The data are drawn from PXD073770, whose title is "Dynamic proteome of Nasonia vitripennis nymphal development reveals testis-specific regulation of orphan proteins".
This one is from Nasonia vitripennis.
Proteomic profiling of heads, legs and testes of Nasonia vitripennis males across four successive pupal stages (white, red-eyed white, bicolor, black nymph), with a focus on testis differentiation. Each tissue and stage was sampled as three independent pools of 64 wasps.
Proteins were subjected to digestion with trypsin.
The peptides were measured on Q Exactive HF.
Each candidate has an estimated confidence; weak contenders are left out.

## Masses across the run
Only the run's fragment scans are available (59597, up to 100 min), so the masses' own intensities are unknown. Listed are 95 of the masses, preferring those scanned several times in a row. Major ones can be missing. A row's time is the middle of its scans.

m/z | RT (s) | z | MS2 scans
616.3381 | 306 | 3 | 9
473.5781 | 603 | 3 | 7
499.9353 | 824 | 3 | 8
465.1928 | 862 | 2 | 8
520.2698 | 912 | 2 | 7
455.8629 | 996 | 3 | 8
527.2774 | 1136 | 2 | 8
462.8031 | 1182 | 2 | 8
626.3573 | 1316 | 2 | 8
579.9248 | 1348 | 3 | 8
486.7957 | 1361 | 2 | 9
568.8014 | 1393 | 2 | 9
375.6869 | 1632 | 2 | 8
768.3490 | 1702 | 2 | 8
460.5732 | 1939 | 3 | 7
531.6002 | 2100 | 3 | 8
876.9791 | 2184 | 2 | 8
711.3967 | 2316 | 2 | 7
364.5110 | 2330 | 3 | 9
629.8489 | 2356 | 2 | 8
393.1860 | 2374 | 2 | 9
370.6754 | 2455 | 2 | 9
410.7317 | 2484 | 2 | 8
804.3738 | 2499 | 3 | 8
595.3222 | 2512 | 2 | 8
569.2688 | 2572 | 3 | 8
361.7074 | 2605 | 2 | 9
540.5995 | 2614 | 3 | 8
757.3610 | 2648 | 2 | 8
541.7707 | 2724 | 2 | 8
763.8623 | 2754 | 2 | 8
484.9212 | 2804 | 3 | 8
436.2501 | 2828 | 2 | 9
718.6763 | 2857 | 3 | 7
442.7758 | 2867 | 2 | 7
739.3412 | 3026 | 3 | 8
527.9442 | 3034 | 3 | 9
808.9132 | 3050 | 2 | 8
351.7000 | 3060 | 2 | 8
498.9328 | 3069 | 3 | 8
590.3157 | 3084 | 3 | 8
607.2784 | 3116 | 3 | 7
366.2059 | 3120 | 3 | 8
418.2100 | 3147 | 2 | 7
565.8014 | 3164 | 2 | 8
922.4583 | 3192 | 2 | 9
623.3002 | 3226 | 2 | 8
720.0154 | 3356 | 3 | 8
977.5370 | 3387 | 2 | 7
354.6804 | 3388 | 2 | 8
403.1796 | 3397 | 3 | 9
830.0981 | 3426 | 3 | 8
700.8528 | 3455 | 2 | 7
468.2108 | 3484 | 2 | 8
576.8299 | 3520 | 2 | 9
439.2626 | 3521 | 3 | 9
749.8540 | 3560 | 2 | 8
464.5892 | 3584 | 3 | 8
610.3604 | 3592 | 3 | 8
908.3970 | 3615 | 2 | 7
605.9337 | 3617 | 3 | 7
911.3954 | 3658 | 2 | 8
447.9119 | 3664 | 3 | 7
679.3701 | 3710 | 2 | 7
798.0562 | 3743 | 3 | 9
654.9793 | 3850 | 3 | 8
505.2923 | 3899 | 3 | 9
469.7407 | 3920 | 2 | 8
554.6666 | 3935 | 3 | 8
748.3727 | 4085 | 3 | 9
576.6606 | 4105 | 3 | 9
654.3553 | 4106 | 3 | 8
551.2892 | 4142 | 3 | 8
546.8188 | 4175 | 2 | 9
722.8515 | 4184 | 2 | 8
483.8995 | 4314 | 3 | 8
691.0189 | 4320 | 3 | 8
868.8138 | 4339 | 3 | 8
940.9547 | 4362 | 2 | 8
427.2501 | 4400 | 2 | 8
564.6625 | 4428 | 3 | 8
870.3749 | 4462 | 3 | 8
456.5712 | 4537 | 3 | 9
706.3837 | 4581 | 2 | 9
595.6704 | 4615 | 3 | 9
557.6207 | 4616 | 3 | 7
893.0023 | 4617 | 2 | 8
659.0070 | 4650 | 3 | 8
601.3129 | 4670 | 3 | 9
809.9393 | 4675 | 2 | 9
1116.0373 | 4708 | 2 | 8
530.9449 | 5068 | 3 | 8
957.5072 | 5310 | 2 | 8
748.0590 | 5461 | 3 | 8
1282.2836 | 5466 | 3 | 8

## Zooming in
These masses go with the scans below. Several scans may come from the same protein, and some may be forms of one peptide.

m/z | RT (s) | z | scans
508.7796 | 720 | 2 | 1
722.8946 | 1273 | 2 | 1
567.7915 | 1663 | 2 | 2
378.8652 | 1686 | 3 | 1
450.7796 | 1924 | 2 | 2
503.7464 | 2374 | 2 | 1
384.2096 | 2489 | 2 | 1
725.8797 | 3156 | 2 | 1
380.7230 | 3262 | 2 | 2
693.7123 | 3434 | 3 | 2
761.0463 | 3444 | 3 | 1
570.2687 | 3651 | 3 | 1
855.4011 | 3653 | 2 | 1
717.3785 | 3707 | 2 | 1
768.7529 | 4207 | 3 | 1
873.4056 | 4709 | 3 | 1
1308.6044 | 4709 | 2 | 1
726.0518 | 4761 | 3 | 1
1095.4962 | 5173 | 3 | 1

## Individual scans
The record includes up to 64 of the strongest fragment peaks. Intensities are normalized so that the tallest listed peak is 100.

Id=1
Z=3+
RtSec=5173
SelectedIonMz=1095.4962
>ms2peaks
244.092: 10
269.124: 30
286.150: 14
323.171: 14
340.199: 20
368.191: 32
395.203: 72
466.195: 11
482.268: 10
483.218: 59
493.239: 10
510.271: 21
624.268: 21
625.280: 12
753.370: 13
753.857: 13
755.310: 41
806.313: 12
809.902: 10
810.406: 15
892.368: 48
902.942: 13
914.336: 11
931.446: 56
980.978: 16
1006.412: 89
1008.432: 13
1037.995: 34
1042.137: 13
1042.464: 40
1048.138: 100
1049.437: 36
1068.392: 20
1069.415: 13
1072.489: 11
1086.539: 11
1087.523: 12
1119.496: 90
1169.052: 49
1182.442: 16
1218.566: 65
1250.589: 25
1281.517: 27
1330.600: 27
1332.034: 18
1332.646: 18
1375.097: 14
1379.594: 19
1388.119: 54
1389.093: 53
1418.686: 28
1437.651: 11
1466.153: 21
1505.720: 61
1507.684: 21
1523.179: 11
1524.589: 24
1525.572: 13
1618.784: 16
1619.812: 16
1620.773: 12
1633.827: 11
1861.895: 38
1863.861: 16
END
Peptide matches:
1. AAPNGVDC(cam)YFDNVGGEISSLVINHMNDYGR 0.99
From: Prostaglandin reductase 1 (A0A7M7PUE7)
Annotation: internal-GGE at 244.092; internal-PNG at 269.124; internal-PNGV at 368.191; y3 at 395.203; a6 at 482.268; internal-PNGVD at 483.218; b6-NH3 at 493.239; b6 at 510.271; y5 at 624.268; y13++ at 753.370; y6 at 755.310; y14++ at 809.902; y14++ 13C at 810.406; y7 at 892.368; y16++ at 902.942; y17++ at 931.446; y18++ at 980.978; y8 at 1006.412; y19++ at 1037.995; y28+++ at 1048.138; y9 at 1119.496; y21++ at 1169.052; y10 at 1218.566; y22++ at 1250.589; y23++ at 1330.600; b26-NH3++ at 1379.594; b26++ at 1388.119; y12 at 1418.686; y25++ at 1437.651; y26++ at 1466.153; y13 at 1505.720; y27++ at 1523.179; y14 at 1618.784; y17 at 1861.895

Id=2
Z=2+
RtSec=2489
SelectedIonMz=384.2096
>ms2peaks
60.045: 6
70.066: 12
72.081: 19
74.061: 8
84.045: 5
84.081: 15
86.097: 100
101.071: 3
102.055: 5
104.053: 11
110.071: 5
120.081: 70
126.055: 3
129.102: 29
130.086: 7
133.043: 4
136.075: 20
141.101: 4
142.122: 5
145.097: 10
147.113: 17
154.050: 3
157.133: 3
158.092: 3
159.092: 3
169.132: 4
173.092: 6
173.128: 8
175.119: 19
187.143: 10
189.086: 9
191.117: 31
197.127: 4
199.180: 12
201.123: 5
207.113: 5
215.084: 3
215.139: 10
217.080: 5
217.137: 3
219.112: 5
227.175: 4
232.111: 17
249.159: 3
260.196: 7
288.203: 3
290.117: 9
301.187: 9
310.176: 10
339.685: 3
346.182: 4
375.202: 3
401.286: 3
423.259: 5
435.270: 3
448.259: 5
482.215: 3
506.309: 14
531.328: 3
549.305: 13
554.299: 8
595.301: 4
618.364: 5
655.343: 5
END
Peptide matches:
1. AFTGMLK 0.98
From: Prostaglandin reductase 1 (A0A7M7PUE7)
Annotation: imm(T) at 74.061; imm(K-NH3) at 84.081; imm(L/I) at 86.097; imm(M) at 104.053; imm(F) at 120.081; y1-H2O at 129.102; y1-NH3 at 130.086; y1 at 147.113; a2 at 191.117; b2 at 219.112; y2 at 260.196; internal-TGM at 290.117; y6-H2O++ at 339.685; prec-H2O++ at 375.202; y4 at 448.259; y5 at 549.305

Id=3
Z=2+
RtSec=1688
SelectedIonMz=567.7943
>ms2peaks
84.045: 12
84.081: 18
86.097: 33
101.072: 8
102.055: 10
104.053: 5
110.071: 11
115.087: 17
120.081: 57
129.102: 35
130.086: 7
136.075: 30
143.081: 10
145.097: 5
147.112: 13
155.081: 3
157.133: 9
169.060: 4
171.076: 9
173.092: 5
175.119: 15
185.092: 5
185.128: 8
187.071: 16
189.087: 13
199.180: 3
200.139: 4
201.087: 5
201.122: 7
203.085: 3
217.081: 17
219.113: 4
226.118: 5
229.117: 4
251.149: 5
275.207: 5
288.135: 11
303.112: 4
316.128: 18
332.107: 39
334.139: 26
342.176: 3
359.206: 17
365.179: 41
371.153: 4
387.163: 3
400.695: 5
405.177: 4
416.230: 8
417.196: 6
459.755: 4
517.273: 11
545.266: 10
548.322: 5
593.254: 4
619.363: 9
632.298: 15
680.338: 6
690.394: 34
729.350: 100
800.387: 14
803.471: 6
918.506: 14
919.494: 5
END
Peptide matches:
1. TDDIAAC(cam)LKK 0.99
From: Prostaglandin reductase 1 (A0A7M7PUE7)
Annotation: imm(K-NH3) at 84.081; imm(L/I) at 86.097; y1-H2O at 129.102; y1-NH3 at 130.086; y1 at 147.112; a2 at 189.087; b2 at 217.081; y2 at 275.207; internal-AAC(cam) at 303.112; b3 at 332.107; y8++ at 459.755; y9++ at 517.273; y4 at 548.322; y5 at 619.363; y6 at 690.394; y7 at 803.471; y8 at 918.506
Likely co-fragmented peptide: EGFAPSGEPSR [z=2] - y1 at 175.119; b2 at 187.071; b3 at 334.139; b4 at 405.177; y5 at 545.266; y6 at 632.298; y7 at 729.350; y8 at 800.387

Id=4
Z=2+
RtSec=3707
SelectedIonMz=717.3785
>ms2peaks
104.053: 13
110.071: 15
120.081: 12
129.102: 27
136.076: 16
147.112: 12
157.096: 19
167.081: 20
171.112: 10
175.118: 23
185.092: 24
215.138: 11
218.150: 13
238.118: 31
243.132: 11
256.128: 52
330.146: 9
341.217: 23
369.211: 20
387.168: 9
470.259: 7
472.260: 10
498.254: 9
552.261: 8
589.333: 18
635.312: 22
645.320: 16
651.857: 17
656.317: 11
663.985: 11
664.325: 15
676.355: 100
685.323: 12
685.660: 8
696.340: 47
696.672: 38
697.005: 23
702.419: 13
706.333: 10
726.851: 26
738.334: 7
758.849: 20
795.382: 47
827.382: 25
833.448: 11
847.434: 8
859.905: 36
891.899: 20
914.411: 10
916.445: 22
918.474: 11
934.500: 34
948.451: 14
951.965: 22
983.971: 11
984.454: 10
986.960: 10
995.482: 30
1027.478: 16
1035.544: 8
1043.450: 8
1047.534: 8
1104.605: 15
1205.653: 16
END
Peptide matches:
1. MPTGITMIGSQVAK 0.90
From: Prostaglandin reductase 1 (A0A7M7PUE7)
Annotation: imm(M) at 104.053; y1-H2O at 129.102; y1 at 147.112; y2 at 218.150; b3 at 330.146; b4 at 387.168; y6 at 589.333; y13++ at 651.857; y7 at 702.419; y8 at 833.448; y9 at 934.500; y11 at 1104.605; y12 at 1205.653

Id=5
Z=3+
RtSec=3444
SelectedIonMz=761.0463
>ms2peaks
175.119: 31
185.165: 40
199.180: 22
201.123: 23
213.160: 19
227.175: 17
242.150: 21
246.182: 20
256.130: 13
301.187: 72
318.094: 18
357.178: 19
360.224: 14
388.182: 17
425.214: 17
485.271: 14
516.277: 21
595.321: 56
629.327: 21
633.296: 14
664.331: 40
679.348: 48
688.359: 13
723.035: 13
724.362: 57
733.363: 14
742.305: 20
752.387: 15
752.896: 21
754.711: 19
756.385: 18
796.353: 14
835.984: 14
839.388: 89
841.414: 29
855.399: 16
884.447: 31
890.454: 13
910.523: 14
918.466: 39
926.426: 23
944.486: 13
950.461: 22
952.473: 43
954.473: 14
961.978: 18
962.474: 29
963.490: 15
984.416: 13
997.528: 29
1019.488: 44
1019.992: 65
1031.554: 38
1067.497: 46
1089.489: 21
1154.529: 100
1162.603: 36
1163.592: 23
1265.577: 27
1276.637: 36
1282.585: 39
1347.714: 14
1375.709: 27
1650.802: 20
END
Peptide matches: no reliable match

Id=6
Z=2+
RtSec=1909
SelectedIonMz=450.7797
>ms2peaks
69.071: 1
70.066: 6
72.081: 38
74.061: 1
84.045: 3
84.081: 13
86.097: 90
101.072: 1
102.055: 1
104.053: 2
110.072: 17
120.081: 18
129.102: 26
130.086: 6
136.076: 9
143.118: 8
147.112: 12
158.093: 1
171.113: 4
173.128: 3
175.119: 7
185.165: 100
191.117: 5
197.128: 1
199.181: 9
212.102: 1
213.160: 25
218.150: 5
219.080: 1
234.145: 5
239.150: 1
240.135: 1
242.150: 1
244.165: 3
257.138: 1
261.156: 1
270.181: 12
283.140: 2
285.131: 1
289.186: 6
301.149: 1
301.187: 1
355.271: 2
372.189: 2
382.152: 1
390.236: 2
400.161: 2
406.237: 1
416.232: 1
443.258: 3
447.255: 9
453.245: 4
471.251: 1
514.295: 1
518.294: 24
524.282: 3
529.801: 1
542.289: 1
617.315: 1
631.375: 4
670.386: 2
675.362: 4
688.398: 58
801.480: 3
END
Peptide matches:
1. VIGIAGTAAK 0.99
From: Prostaglandin reductase 1 (A0A7M7PUE7)
Annotation: imm(V) at 72.081; imm(T) at 74.061; imm(K-NH3) at 84.081; imm(L/I) at 86.097; y1-H2O at 129.102; y1-NH3 at 130.086; internal-IG-CO at 143.118; y1 at 147.112; internal-IG at 171.113; a2 at 185.165; b2 at 213.160; y2 at 218.150; internal-GIA at 242.150; b3 at 270.181; y3 at 289.186; internal-AGTA at 301.149; y4 at 390.236; y5 at 447.255; y6 at 518.294; y7 at 631.375; y8-H2O at 670.386; y8 at 688.398; y9 at 801.480

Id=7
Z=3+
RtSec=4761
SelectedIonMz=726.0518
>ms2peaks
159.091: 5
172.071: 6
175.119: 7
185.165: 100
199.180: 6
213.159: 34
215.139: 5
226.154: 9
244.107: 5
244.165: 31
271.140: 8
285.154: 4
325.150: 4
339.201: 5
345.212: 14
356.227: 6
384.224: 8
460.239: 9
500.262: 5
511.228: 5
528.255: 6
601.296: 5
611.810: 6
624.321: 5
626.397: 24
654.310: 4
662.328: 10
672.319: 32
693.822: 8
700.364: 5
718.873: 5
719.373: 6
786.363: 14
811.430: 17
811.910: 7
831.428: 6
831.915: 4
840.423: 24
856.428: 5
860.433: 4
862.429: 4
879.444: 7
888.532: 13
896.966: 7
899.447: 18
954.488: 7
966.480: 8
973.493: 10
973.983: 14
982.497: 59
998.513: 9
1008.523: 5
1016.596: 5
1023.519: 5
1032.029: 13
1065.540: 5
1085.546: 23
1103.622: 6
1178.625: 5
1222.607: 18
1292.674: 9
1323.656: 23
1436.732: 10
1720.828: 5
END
Peptide matches:
1. IVGNLGWITHSVLNPDDTPK 0.99
From: Prostaglandin reductase 1 (A0A7M7PUE7)
Annotation: imm(W) at 159.091; internal-GN at 172.071; a2 at 185.165; b2 at 213.159; internal-IT at 215.139; y2-H2O at 226.154; internal-GW at 244.107; y2 at 244.165; internal-VGN at 271.140; internal-GNL at 285.154; y3 at 345.212; a4 at 356.227; b4 at 384.224; y4 at 460.239; y11++ at 611.810; y6-H2O at 654.310; y12++ at 662.328; y6 at 672.319; y13++ at 718.873; y13++ 13C at 719.373; y7 at 786.363; y14++ at 811.910; y15-NH3++ at 831.915; y15++ at 840.423; y16++ at 896.966; y8 at 899.447; y18-H2O++ at 973.493; y18-NH3++ at 973.983; y18++ at 982.497; y9 at 998.513; y19-NH3++ at 1023.519; y19++ at 1032.029; y10 at 1085.546; b11 at 1178.625; y11 at 1222.607; y12 at 1323.656; y13 at 1436.732

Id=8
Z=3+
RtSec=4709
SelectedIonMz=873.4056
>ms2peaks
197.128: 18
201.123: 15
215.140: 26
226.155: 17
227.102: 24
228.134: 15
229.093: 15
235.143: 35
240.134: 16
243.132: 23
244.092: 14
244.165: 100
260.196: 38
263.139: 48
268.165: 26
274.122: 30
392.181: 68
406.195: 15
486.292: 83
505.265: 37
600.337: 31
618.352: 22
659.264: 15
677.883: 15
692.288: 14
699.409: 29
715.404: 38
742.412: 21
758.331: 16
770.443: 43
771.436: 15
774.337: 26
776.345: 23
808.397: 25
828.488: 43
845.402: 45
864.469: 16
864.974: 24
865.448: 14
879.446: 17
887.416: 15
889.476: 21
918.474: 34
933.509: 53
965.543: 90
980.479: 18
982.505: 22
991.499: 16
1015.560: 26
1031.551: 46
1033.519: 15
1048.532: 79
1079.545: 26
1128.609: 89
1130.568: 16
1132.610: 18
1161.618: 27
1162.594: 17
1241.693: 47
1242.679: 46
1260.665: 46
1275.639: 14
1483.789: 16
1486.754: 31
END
Peptide matches:
1. VSVC(cam)GC(cam)ISSYN(deam)NNLDYAVNEIPK picked at isotope +1 0.30
2. VSVC(cam)GC(cam)ISSYNN(deam)NLDYAVNEIPK picked at isotope +1 0.20
3. VSVC(cam)GC(cam)ISSYNNNLDYAVNEIPK picked at isotope +2 0.20
4. VSVC(cam)GC(cam)ISSYNNN(deam)LDYAVNEIPK picked at isotope +1 0.20
From: Prostaglandin reductase 1 (A0A7M7PUE7)
Annotation (best match): y2-H2O at 226.155; y2 at 244.165; b3-H2O at 268.165; internal-LDY at 392.181; y4 at 486.292; y5 at 600.337; y6 at 699.409; b7-H2O at 758.331; y7 at 770.443; b7 at 776.345; y8 at 933.509; y9 at 1048.532; y10 at 1161.618

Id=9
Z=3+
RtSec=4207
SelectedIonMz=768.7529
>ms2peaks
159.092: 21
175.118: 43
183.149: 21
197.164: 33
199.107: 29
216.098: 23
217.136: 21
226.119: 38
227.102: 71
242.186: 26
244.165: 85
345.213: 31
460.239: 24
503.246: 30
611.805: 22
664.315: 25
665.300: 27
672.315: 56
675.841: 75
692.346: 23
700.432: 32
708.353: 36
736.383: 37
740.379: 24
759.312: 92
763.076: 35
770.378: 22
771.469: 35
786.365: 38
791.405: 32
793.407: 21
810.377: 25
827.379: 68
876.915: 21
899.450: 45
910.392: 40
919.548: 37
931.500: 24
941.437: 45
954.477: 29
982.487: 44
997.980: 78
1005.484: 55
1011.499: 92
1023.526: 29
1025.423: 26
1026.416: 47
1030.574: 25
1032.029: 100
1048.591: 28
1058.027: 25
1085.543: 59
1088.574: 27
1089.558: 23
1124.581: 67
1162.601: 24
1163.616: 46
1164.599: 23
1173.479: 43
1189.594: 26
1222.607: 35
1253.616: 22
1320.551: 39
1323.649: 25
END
Relative to scan 7, this peptide measures about 128.10 Da heavier. Recurring here: scan 7's y7, y8, y10, y11, y11++, y12, y18++ and y19++.
Peptide matches:
1. KIVGNLGWITHSVLNPDDTPK 0.99
From: Prostaglandin reductase 1 (A0A7M7PUE7)
Annotation: imm(W) at 159.092; b2 at 242.186; y2 at 244.165; y3 at 345.213; y4 at 460.239; y11++ at 611.805; y6 at 672.315; prec-NH3+++ at 763.076; y7 at 786.365; y8 at 899.450; y18++ at 982.487; y19-NH3++ at 1023.526; y19++ at 1032.029; y10 at 1085.543; y20++ at 1088.574; y11 at 1222.607; y12 at 1323.649
Likely co-fragmented peptide: GPAM(ox)DEFAGALQLAK [z=2] - b3 at 226.119; y7 at 700.432; y8 at 771.469; y11 at 1162.601

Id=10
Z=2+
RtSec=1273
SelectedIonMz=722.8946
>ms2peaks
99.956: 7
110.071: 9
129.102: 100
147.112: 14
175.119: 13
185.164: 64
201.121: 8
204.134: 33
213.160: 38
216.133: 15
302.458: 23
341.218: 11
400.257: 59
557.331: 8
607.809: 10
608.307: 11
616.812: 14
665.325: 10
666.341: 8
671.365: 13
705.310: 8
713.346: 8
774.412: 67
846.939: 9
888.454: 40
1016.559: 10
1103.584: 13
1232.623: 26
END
Peptide matches:
1. IVESKNPNYPVGK 0.99
From: Prostaglandin reductase 1 (A0A7M7PUE7)
Annotation: y1-H2O at 129.102; y1 at 147.112; a2 at 185.164; y2 at 204.134; b2 at 213.160; internal-SK at 216.133; y4 at 400.257; b5 at 557.331; y11-H2O++ at 607.809; y11-NH3++ at 608.307; y11++ at 616.812; y12++ at 666.341; b6 at 671.365; y7 at 774.412; y8 at 888.454; y9 at 1016.559; y10 at 1103.584; y11 at 1232.623

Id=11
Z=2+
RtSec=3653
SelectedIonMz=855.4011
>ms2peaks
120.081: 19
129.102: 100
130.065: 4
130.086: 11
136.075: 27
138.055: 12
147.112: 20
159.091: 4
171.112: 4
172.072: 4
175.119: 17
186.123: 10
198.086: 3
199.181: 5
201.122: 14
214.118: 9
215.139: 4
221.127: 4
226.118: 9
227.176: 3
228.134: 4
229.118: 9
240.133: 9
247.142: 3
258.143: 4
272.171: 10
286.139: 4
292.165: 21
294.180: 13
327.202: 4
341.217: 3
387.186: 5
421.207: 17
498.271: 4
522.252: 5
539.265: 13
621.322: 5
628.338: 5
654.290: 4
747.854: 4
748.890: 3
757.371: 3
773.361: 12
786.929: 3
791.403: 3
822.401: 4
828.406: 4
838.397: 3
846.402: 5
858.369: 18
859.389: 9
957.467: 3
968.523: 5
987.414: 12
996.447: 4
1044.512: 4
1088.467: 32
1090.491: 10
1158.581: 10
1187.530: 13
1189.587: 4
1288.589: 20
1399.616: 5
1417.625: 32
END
Peptide matches:
1. YKETVTEGFDNMFK picked at isotope +1 0.99
From: Prostaglandin reductase 1 (A0A7M7PUE7)
Annotation: imm(F) at 120.081; y1-H2O at 129.102; y1-NH3 at 130.086; imm(Y) at 136.075; y1 at 147.112; internal-TV at 201.122; internal-KE-H2O at 240.133; internal-KE at 258.143; b2 at 292.165; y2 at 294.180; internal-VTEG at 387.186; b3 at 421.207; b4 at 522.252; y4 at 539.265; b5 at 621.322; y5 at 654.290; y13++ at 773.361; y7 at 858.369; y8 at 987.414; y9 at 1088.467; y10 at 1187.530; y11 at 1288.589; y12-H2O at 1399.616; y12 at 1417.625

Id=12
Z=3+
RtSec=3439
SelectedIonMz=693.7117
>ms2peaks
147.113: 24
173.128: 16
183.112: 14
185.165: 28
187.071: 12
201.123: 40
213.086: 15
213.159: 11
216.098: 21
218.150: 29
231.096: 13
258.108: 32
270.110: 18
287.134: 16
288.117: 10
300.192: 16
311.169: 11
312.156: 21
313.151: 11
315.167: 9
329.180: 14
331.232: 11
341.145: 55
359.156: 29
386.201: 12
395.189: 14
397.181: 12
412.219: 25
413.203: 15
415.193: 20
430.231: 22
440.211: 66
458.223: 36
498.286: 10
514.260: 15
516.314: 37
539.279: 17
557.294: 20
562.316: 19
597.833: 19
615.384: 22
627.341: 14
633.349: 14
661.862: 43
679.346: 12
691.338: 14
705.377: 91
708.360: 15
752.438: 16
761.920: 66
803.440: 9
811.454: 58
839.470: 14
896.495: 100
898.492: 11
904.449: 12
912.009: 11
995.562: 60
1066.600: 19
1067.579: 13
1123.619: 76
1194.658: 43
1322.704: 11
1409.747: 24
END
Peptide matches:
1. AGETVVISGAAGAVGSHVGQIAK 0.99
From: Prostaglandin reductase 1 (A0A7M7PUE7)
Annotation: y1 at 147.113; internal-VI-CO at 185.165; internal-GE at 187.071; y2-NH3 at 201.123; internal-ET-H2O at 213.086; internal-VI at 213.159; internal-SGA at 216.098; y2 at 218.150; internal-ET at 231.096; b3 at 258.108; internal-GET-H2O at 270.110; internal-SGAA at 287.134; internal-GET at 288.117; internal-TVV at 300.192; internal-AVGS at 315.167; internal-ISGA at 329.180; y3 at 331.232; b4-H2O at 341.145; b4 at 359.156; a5 at 430.231; b5-H2O at 440.211; b5 at 458.223; y10++ at 498.286; y5 at 516.314; b6-H2O at 539.279; b6 at 557.294; y12++ at 562.316; y13++ at 597.833; y6 at 615.384; y14++ at 633.349; y15++ at 661.862; y16++ at 705.377; y7 at 752.438; y17++ at 761.920; y18++ at 811.454; y8 at 839.470; y9 at 896.495; y10 at 995.562; y11 at 1066.600; y12 at 1123.619; y13 at 1194.658; y15 at 1322.704; y16 at 1409.747

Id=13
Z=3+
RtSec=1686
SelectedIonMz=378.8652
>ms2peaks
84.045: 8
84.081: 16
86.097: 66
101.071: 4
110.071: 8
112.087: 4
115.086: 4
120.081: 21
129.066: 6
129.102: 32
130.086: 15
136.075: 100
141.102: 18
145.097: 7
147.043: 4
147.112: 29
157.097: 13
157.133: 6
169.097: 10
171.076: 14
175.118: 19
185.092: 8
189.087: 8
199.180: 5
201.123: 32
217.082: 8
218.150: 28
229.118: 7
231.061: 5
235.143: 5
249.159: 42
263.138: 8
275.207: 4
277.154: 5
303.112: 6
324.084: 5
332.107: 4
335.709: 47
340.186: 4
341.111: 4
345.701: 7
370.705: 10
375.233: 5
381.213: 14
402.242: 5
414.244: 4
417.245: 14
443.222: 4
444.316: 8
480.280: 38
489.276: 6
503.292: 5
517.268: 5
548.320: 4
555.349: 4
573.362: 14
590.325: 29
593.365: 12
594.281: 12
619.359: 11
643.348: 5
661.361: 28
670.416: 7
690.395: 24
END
The same neutral mass as scan 3, at another charge and at about the same time. The peaks in common include that scan's b2, b3, y1, y2, y4, y5, y6 and y9++.
Peptide matches:
1. TDDIAAC(cam)LKK 0.99
From: Prostaglandin reductase 1 (A0A7M7PUE7)
Annotation: imm(K-NH3) at 84.081; imm(L/I) at 86.097; y1-H2O at 129.102; y1-NH3 at 130.086; y1 at 147.112; a2 at 189.087; b2 at 217.082; y2 at 275.207; internal-AAC(cam) at 303.112; b3 at 332.107; y6++ at 345.701; y7++ at 402.242; y9++ at 517.268; y4 at 548.320; y5 at 619.359; y6 at 690.395

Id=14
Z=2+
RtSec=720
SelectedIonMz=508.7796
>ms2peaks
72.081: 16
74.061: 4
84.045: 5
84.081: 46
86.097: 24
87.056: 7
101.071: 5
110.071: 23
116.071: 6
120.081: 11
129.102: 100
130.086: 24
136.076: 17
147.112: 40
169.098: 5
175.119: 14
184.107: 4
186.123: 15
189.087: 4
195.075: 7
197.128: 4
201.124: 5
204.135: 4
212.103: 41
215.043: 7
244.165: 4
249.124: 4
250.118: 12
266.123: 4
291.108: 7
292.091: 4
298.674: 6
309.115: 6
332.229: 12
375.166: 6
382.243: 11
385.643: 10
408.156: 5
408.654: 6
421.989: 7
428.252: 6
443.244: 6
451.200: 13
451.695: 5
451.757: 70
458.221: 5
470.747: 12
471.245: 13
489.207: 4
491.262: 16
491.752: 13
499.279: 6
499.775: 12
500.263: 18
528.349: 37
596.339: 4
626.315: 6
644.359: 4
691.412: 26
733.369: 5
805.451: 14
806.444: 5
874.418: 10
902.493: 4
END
Peptide matches:
1. NPNYPVGKK 0.99
From: Prostaglandin reductase 1 (A0A7M7PUE7)
Annotation: imm(V) at 72.081; imm(K-NH3) at 84.081; a1 at 87.056; y1-H2O at 129.102; y1-NH3 at 130.086; imm(Y) at 136.076; y1 at 147.112; a2 at 184.107; internal-GK at 186.123; b2-NH3 at 195.075; internal-PV at 197.128; b2 at 212.103; b3-NH3 at 309.115; y3 at 332.229; internal-PNY at 375.166; internal-PVGK at 382.243; y8-NH3++ at 443.244; y8++ at 451.757; b4 at 489.207; prec-H2O++ at 499.775; prec-NH3++ at 500.263; y5 at 528.349; y6 at 691.412; y7 at 805.451

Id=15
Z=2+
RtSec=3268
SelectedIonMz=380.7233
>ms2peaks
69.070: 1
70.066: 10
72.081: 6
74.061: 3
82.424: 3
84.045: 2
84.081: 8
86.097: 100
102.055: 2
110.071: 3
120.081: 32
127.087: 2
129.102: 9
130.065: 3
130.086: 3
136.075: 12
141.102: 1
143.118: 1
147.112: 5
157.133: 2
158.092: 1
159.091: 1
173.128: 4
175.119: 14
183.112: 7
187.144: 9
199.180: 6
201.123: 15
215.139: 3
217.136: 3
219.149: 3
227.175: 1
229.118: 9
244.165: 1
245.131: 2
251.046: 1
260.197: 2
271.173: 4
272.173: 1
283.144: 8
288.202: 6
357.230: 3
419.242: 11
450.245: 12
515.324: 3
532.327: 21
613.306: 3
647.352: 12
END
Peptide matches: no confident match

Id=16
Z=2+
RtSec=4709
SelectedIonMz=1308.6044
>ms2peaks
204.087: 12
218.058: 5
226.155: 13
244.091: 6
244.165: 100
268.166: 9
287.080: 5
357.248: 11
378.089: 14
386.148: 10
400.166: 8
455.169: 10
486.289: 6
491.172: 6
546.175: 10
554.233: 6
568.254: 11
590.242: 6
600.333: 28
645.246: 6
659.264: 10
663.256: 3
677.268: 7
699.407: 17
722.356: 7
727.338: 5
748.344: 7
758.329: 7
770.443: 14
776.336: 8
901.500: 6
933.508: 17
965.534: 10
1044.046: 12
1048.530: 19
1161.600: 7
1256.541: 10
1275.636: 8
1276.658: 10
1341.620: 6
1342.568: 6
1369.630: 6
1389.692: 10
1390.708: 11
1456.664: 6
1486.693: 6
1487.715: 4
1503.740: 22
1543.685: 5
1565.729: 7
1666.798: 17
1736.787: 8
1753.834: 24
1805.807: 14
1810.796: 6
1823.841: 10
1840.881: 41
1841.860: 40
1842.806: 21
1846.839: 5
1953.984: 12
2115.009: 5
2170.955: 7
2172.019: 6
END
Peptide matches:
1. VSVC(cam)GC(cam)ISSYNNNLDYAVNEIPK 0.99
From: Prostaglandin reductase 1 (A0A7M7PUE7)
Annotation: internal-C(cam)G at 218.058; y2-H2O at 226.155; internal-NE at 244.091; y2 at 244.165; b3-H2O at 268.166; y3 at 357.248; internal-C(cam)GC(cam) at 378.089; y4 at 486.289; internal-C(cam)GC(cam)I at 491.172; y5 at 600.333; b6-H2O at 645.246; b6 at 663.256; y6 at 699.407; a7 at 748.344; b7-H2O at 758.329; y7 at 770.443; b7 at 776.336; y8 at 933.508; y9 at 1048.530; y10 at 1161.600; y11 at 1275.636; y12 at 1389.692; y13-NH3 at 1486.693; y13 at 1503.740; y14 at 1666.798; y15-NH3 at 1736.787; y15 at 1753.834; y16-NH3 at 1823.841; y16 at 1840.881; y17 at 1953.984

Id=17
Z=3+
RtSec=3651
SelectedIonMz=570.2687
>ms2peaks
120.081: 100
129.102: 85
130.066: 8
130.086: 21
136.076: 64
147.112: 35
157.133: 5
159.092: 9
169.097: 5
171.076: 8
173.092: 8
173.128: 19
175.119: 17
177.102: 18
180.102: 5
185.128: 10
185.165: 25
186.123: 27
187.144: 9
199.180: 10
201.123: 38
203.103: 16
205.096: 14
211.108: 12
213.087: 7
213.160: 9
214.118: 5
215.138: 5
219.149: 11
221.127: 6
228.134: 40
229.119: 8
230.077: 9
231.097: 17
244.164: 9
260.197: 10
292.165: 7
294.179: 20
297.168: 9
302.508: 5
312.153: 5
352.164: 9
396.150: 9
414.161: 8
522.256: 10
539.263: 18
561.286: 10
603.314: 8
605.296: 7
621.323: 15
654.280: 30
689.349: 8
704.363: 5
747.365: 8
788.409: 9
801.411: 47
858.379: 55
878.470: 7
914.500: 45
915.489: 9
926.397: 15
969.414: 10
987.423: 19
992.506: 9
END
Peptide matches:
1. YKETVTEGFDNMFK 0.99
From: Prostaglandin reductase 1 (A0A7M7PUE7)
Annotation: imm(F) at 120.081; y1-H2O at 129.102; y1-NH3 at 130.086; imm(Y) at 136.076; y1 at 147.112; b3++ at 211.108; b2 at 292.165; y2 at 294.179; b4 at 522.256; y4 at 539.263; b5-H2O at 603.314; b5 at 621.323; b6-H2O at 704.363; y7 at 858.379; y8-H2O at 969.414; y8 at 987.423

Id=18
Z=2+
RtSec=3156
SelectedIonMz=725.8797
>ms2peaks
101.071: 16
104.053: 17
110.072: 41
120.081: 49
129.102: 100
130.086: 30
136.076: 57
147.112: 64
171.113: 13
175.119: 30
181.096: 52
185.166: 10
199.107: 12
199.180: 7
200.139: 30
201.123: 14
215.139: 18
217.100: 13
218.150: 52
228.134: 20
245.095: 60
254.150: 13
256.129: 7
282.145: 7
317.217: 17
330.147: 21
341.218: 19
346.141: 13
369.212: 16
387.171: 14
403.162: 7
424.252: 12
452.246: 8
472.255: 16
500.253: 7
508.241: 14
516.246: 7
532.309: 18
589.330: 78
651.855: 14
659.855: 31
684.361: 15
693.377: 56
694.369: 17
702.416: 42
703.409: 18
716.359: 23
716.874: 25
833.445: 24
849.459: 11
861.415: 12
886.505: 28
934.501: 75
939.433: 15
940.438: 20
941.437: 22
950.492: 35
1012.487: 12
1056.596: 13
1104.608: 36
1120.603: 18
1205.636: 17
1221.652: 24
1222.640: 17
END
Peptide matches:
1. M(ox)PTGITMIGSQVAK picked at isotope +1 0.98
From: Prostaglandin reductase 1 (A0A7M7PUE7)
Annotation: imm(Q) at 101.071; imm(M) at 104.053; y1-H2O at 129.102; y1-NH3 at 130.086; y1 at 147.112; internal-GI at 171.113; b2-CH4SO at 181.096; internal-PT at 199.107; y2-H2O at 200.139; y2-NH3 at 201.123; internal-IT at 215.139; a2 at 217.100; y2 at 218.150; internal-QV at 228.134; b2 at 245.095; internal-PTG at 256.129; b3-CH4SO at 282.145; y3 at 317.217; b3 at 346.141; internal-PTGI at 369.212; b4 at 403.162; b5-CH4SO at 452.246; b5 at 516.246; y5 at 532.309; y6 at 589.330; y13++ at 651.855; prec-CH4SO++ at 693.377; y7 at 702.416; prec-H2O++ at 716.359; y8 at 833.445; b8 at 861.415; y9 at 934.501; y11 at 1104.608

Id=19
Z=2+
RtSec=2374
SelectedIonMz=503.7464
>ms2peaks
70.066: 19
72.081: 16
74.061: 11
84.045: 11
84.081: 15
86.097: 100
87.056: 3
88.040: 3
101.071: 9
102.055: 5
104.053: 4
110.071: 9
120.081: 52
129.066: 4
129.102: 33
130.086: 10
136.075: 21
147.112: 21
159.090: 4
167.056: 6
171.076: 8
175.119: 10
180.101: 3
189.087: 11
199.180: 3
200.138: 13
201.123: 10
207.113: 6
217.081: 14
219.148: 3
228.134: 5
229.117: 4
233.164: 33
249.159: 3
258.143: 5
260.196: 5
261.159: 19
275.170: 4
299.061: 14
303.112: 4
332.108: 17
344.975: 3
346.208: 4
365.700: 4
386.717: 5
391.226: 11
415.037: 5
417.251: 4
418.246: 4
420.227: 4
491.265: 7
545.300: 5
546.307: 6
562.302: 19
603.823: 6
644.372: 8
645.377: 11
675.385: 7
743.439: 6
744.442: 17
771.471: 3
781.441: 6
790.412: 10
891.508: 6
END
Against scan 13, the neutral mass is about 128.10 Da lighter. Shared peaks include that scan's b2, b3 and y1. Moved by the same mass: scan 13's y4 to 420.227 (y3 here), y5 to 491.265 (y4 here), y6 to 562.302 (y5 here).
Peptide matches:
1. TDDIAAC(cam)LK 0.99
From: Prostaglandin reductase 1 (A0A7M7PUE7)
Annotation: a1 at 74.061; imm(K-NH3) at 84.081; imm(L/I) at 86.097; imm(D) at 88.040; y1-H2O at 129.102; y1-NH3 at 130.086; y1 at 147.112; a2 at 189.087; b2 at 217.081; y2 at 260.196; internal-AAC(cam) at 303.112; b3 at 332.108; y3 at 420.227; y4 at 491.265; y5 at 562.302; y6 at 675.385; y7 at 790.412

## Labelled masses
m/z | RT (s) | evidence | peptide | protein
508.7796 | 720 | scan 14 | NPNYPVGKK | Prostaglandin reductase 1 (A0A7M7PUE7)
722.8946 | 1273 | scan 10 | IVESKNPNYPVGK | Prostaglandin reductase 1 (A0A7M7PUE7)
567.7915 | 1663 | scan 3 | TDDIAAC(cam)LKK | Prostaglandin reductase 1 (A0A7M7PUE7)
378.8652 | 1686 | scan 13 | TDDIAAC(cam)LKK | Prostaglandin reductase 1 (A0A7M7PUE7)
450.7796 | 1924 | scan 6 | VIGIAGTAAK | Prostaglandin reductase 1 (A0A7M7PUE7)
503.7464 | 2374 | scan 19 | TDDIAAC(cam)LK | Prostaglandin reductase 1 (A0A7M7PUE7)
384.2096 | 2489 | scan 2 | AFTGMLK | Prostaglandin reductase 1 (A0A7M7PUE7)
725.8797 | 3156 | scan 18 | M(ox)PTGITMIGSQVAK picked at isotope +1 | Prostaglandin reductase 1 (A0A7M7PUE7)
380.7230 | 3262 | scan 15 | unknown | -
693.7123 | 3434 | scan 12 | AGETVVISGAAGAVGSHVGQIAK | Prostaglandin reductase 1 (A0A7M7PUE7)
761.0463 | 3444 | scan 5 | unknown | -
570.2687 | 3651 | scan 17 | YKETVTEGFDNMFK | Prostaglandin reductase 1 (A0A7M7PUE7)
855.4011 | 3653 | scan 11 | YKETVTEGFDNMFK picked at isotope +1 | Prostaglandin reductase 1 (A0A7M7PUE7)
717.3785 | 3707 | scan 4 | MPTGITMIGSQVAK | Prostaglandin reductase 1 (A0A7M7PUE7)
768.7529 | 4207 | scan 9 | KIVGNLGWITHSVLNPDDTPK | Prostaglandin reductase 1 (A0A7M7PUE7)
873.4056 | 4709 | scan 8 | VSVC(cam)GC(cam)ISSYN(deam)NNLDYAVNEIPK picked at isotope +1 (uncertain) | Prostaglandin reductase 1 (A0A7M7PUE7)
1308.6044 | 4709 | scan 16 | VSVC(cam)GC(cam)ISSYNNNLDYAVNEIPK | Prostaglandin reductase 1 (A0A7M7PUE7)
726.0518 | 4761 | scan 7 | IVGNLGWITHSVLNPDDTPK | Prostaglandin reductase 1 (A0A7M7PUE7)
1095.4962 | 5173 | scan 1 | AAPNGVDC(cam)YFDNVGGEISSLVINHMNDYGR | Prostaglandin reductase 1 (A0A7M7PUE7)

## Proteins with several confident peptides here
- Scans 1, 2, 3, 4, 6, 7, 8, 9, 10, 11, 12, 13, 14, 16, 17, 18 and 19: 13 peptides of Prostaglandin reductase 1 (A0A7M7PUE7). These scans cover residues 57-104, 149-171, 177-186, 204-266 and 311-331 of its 342 residues.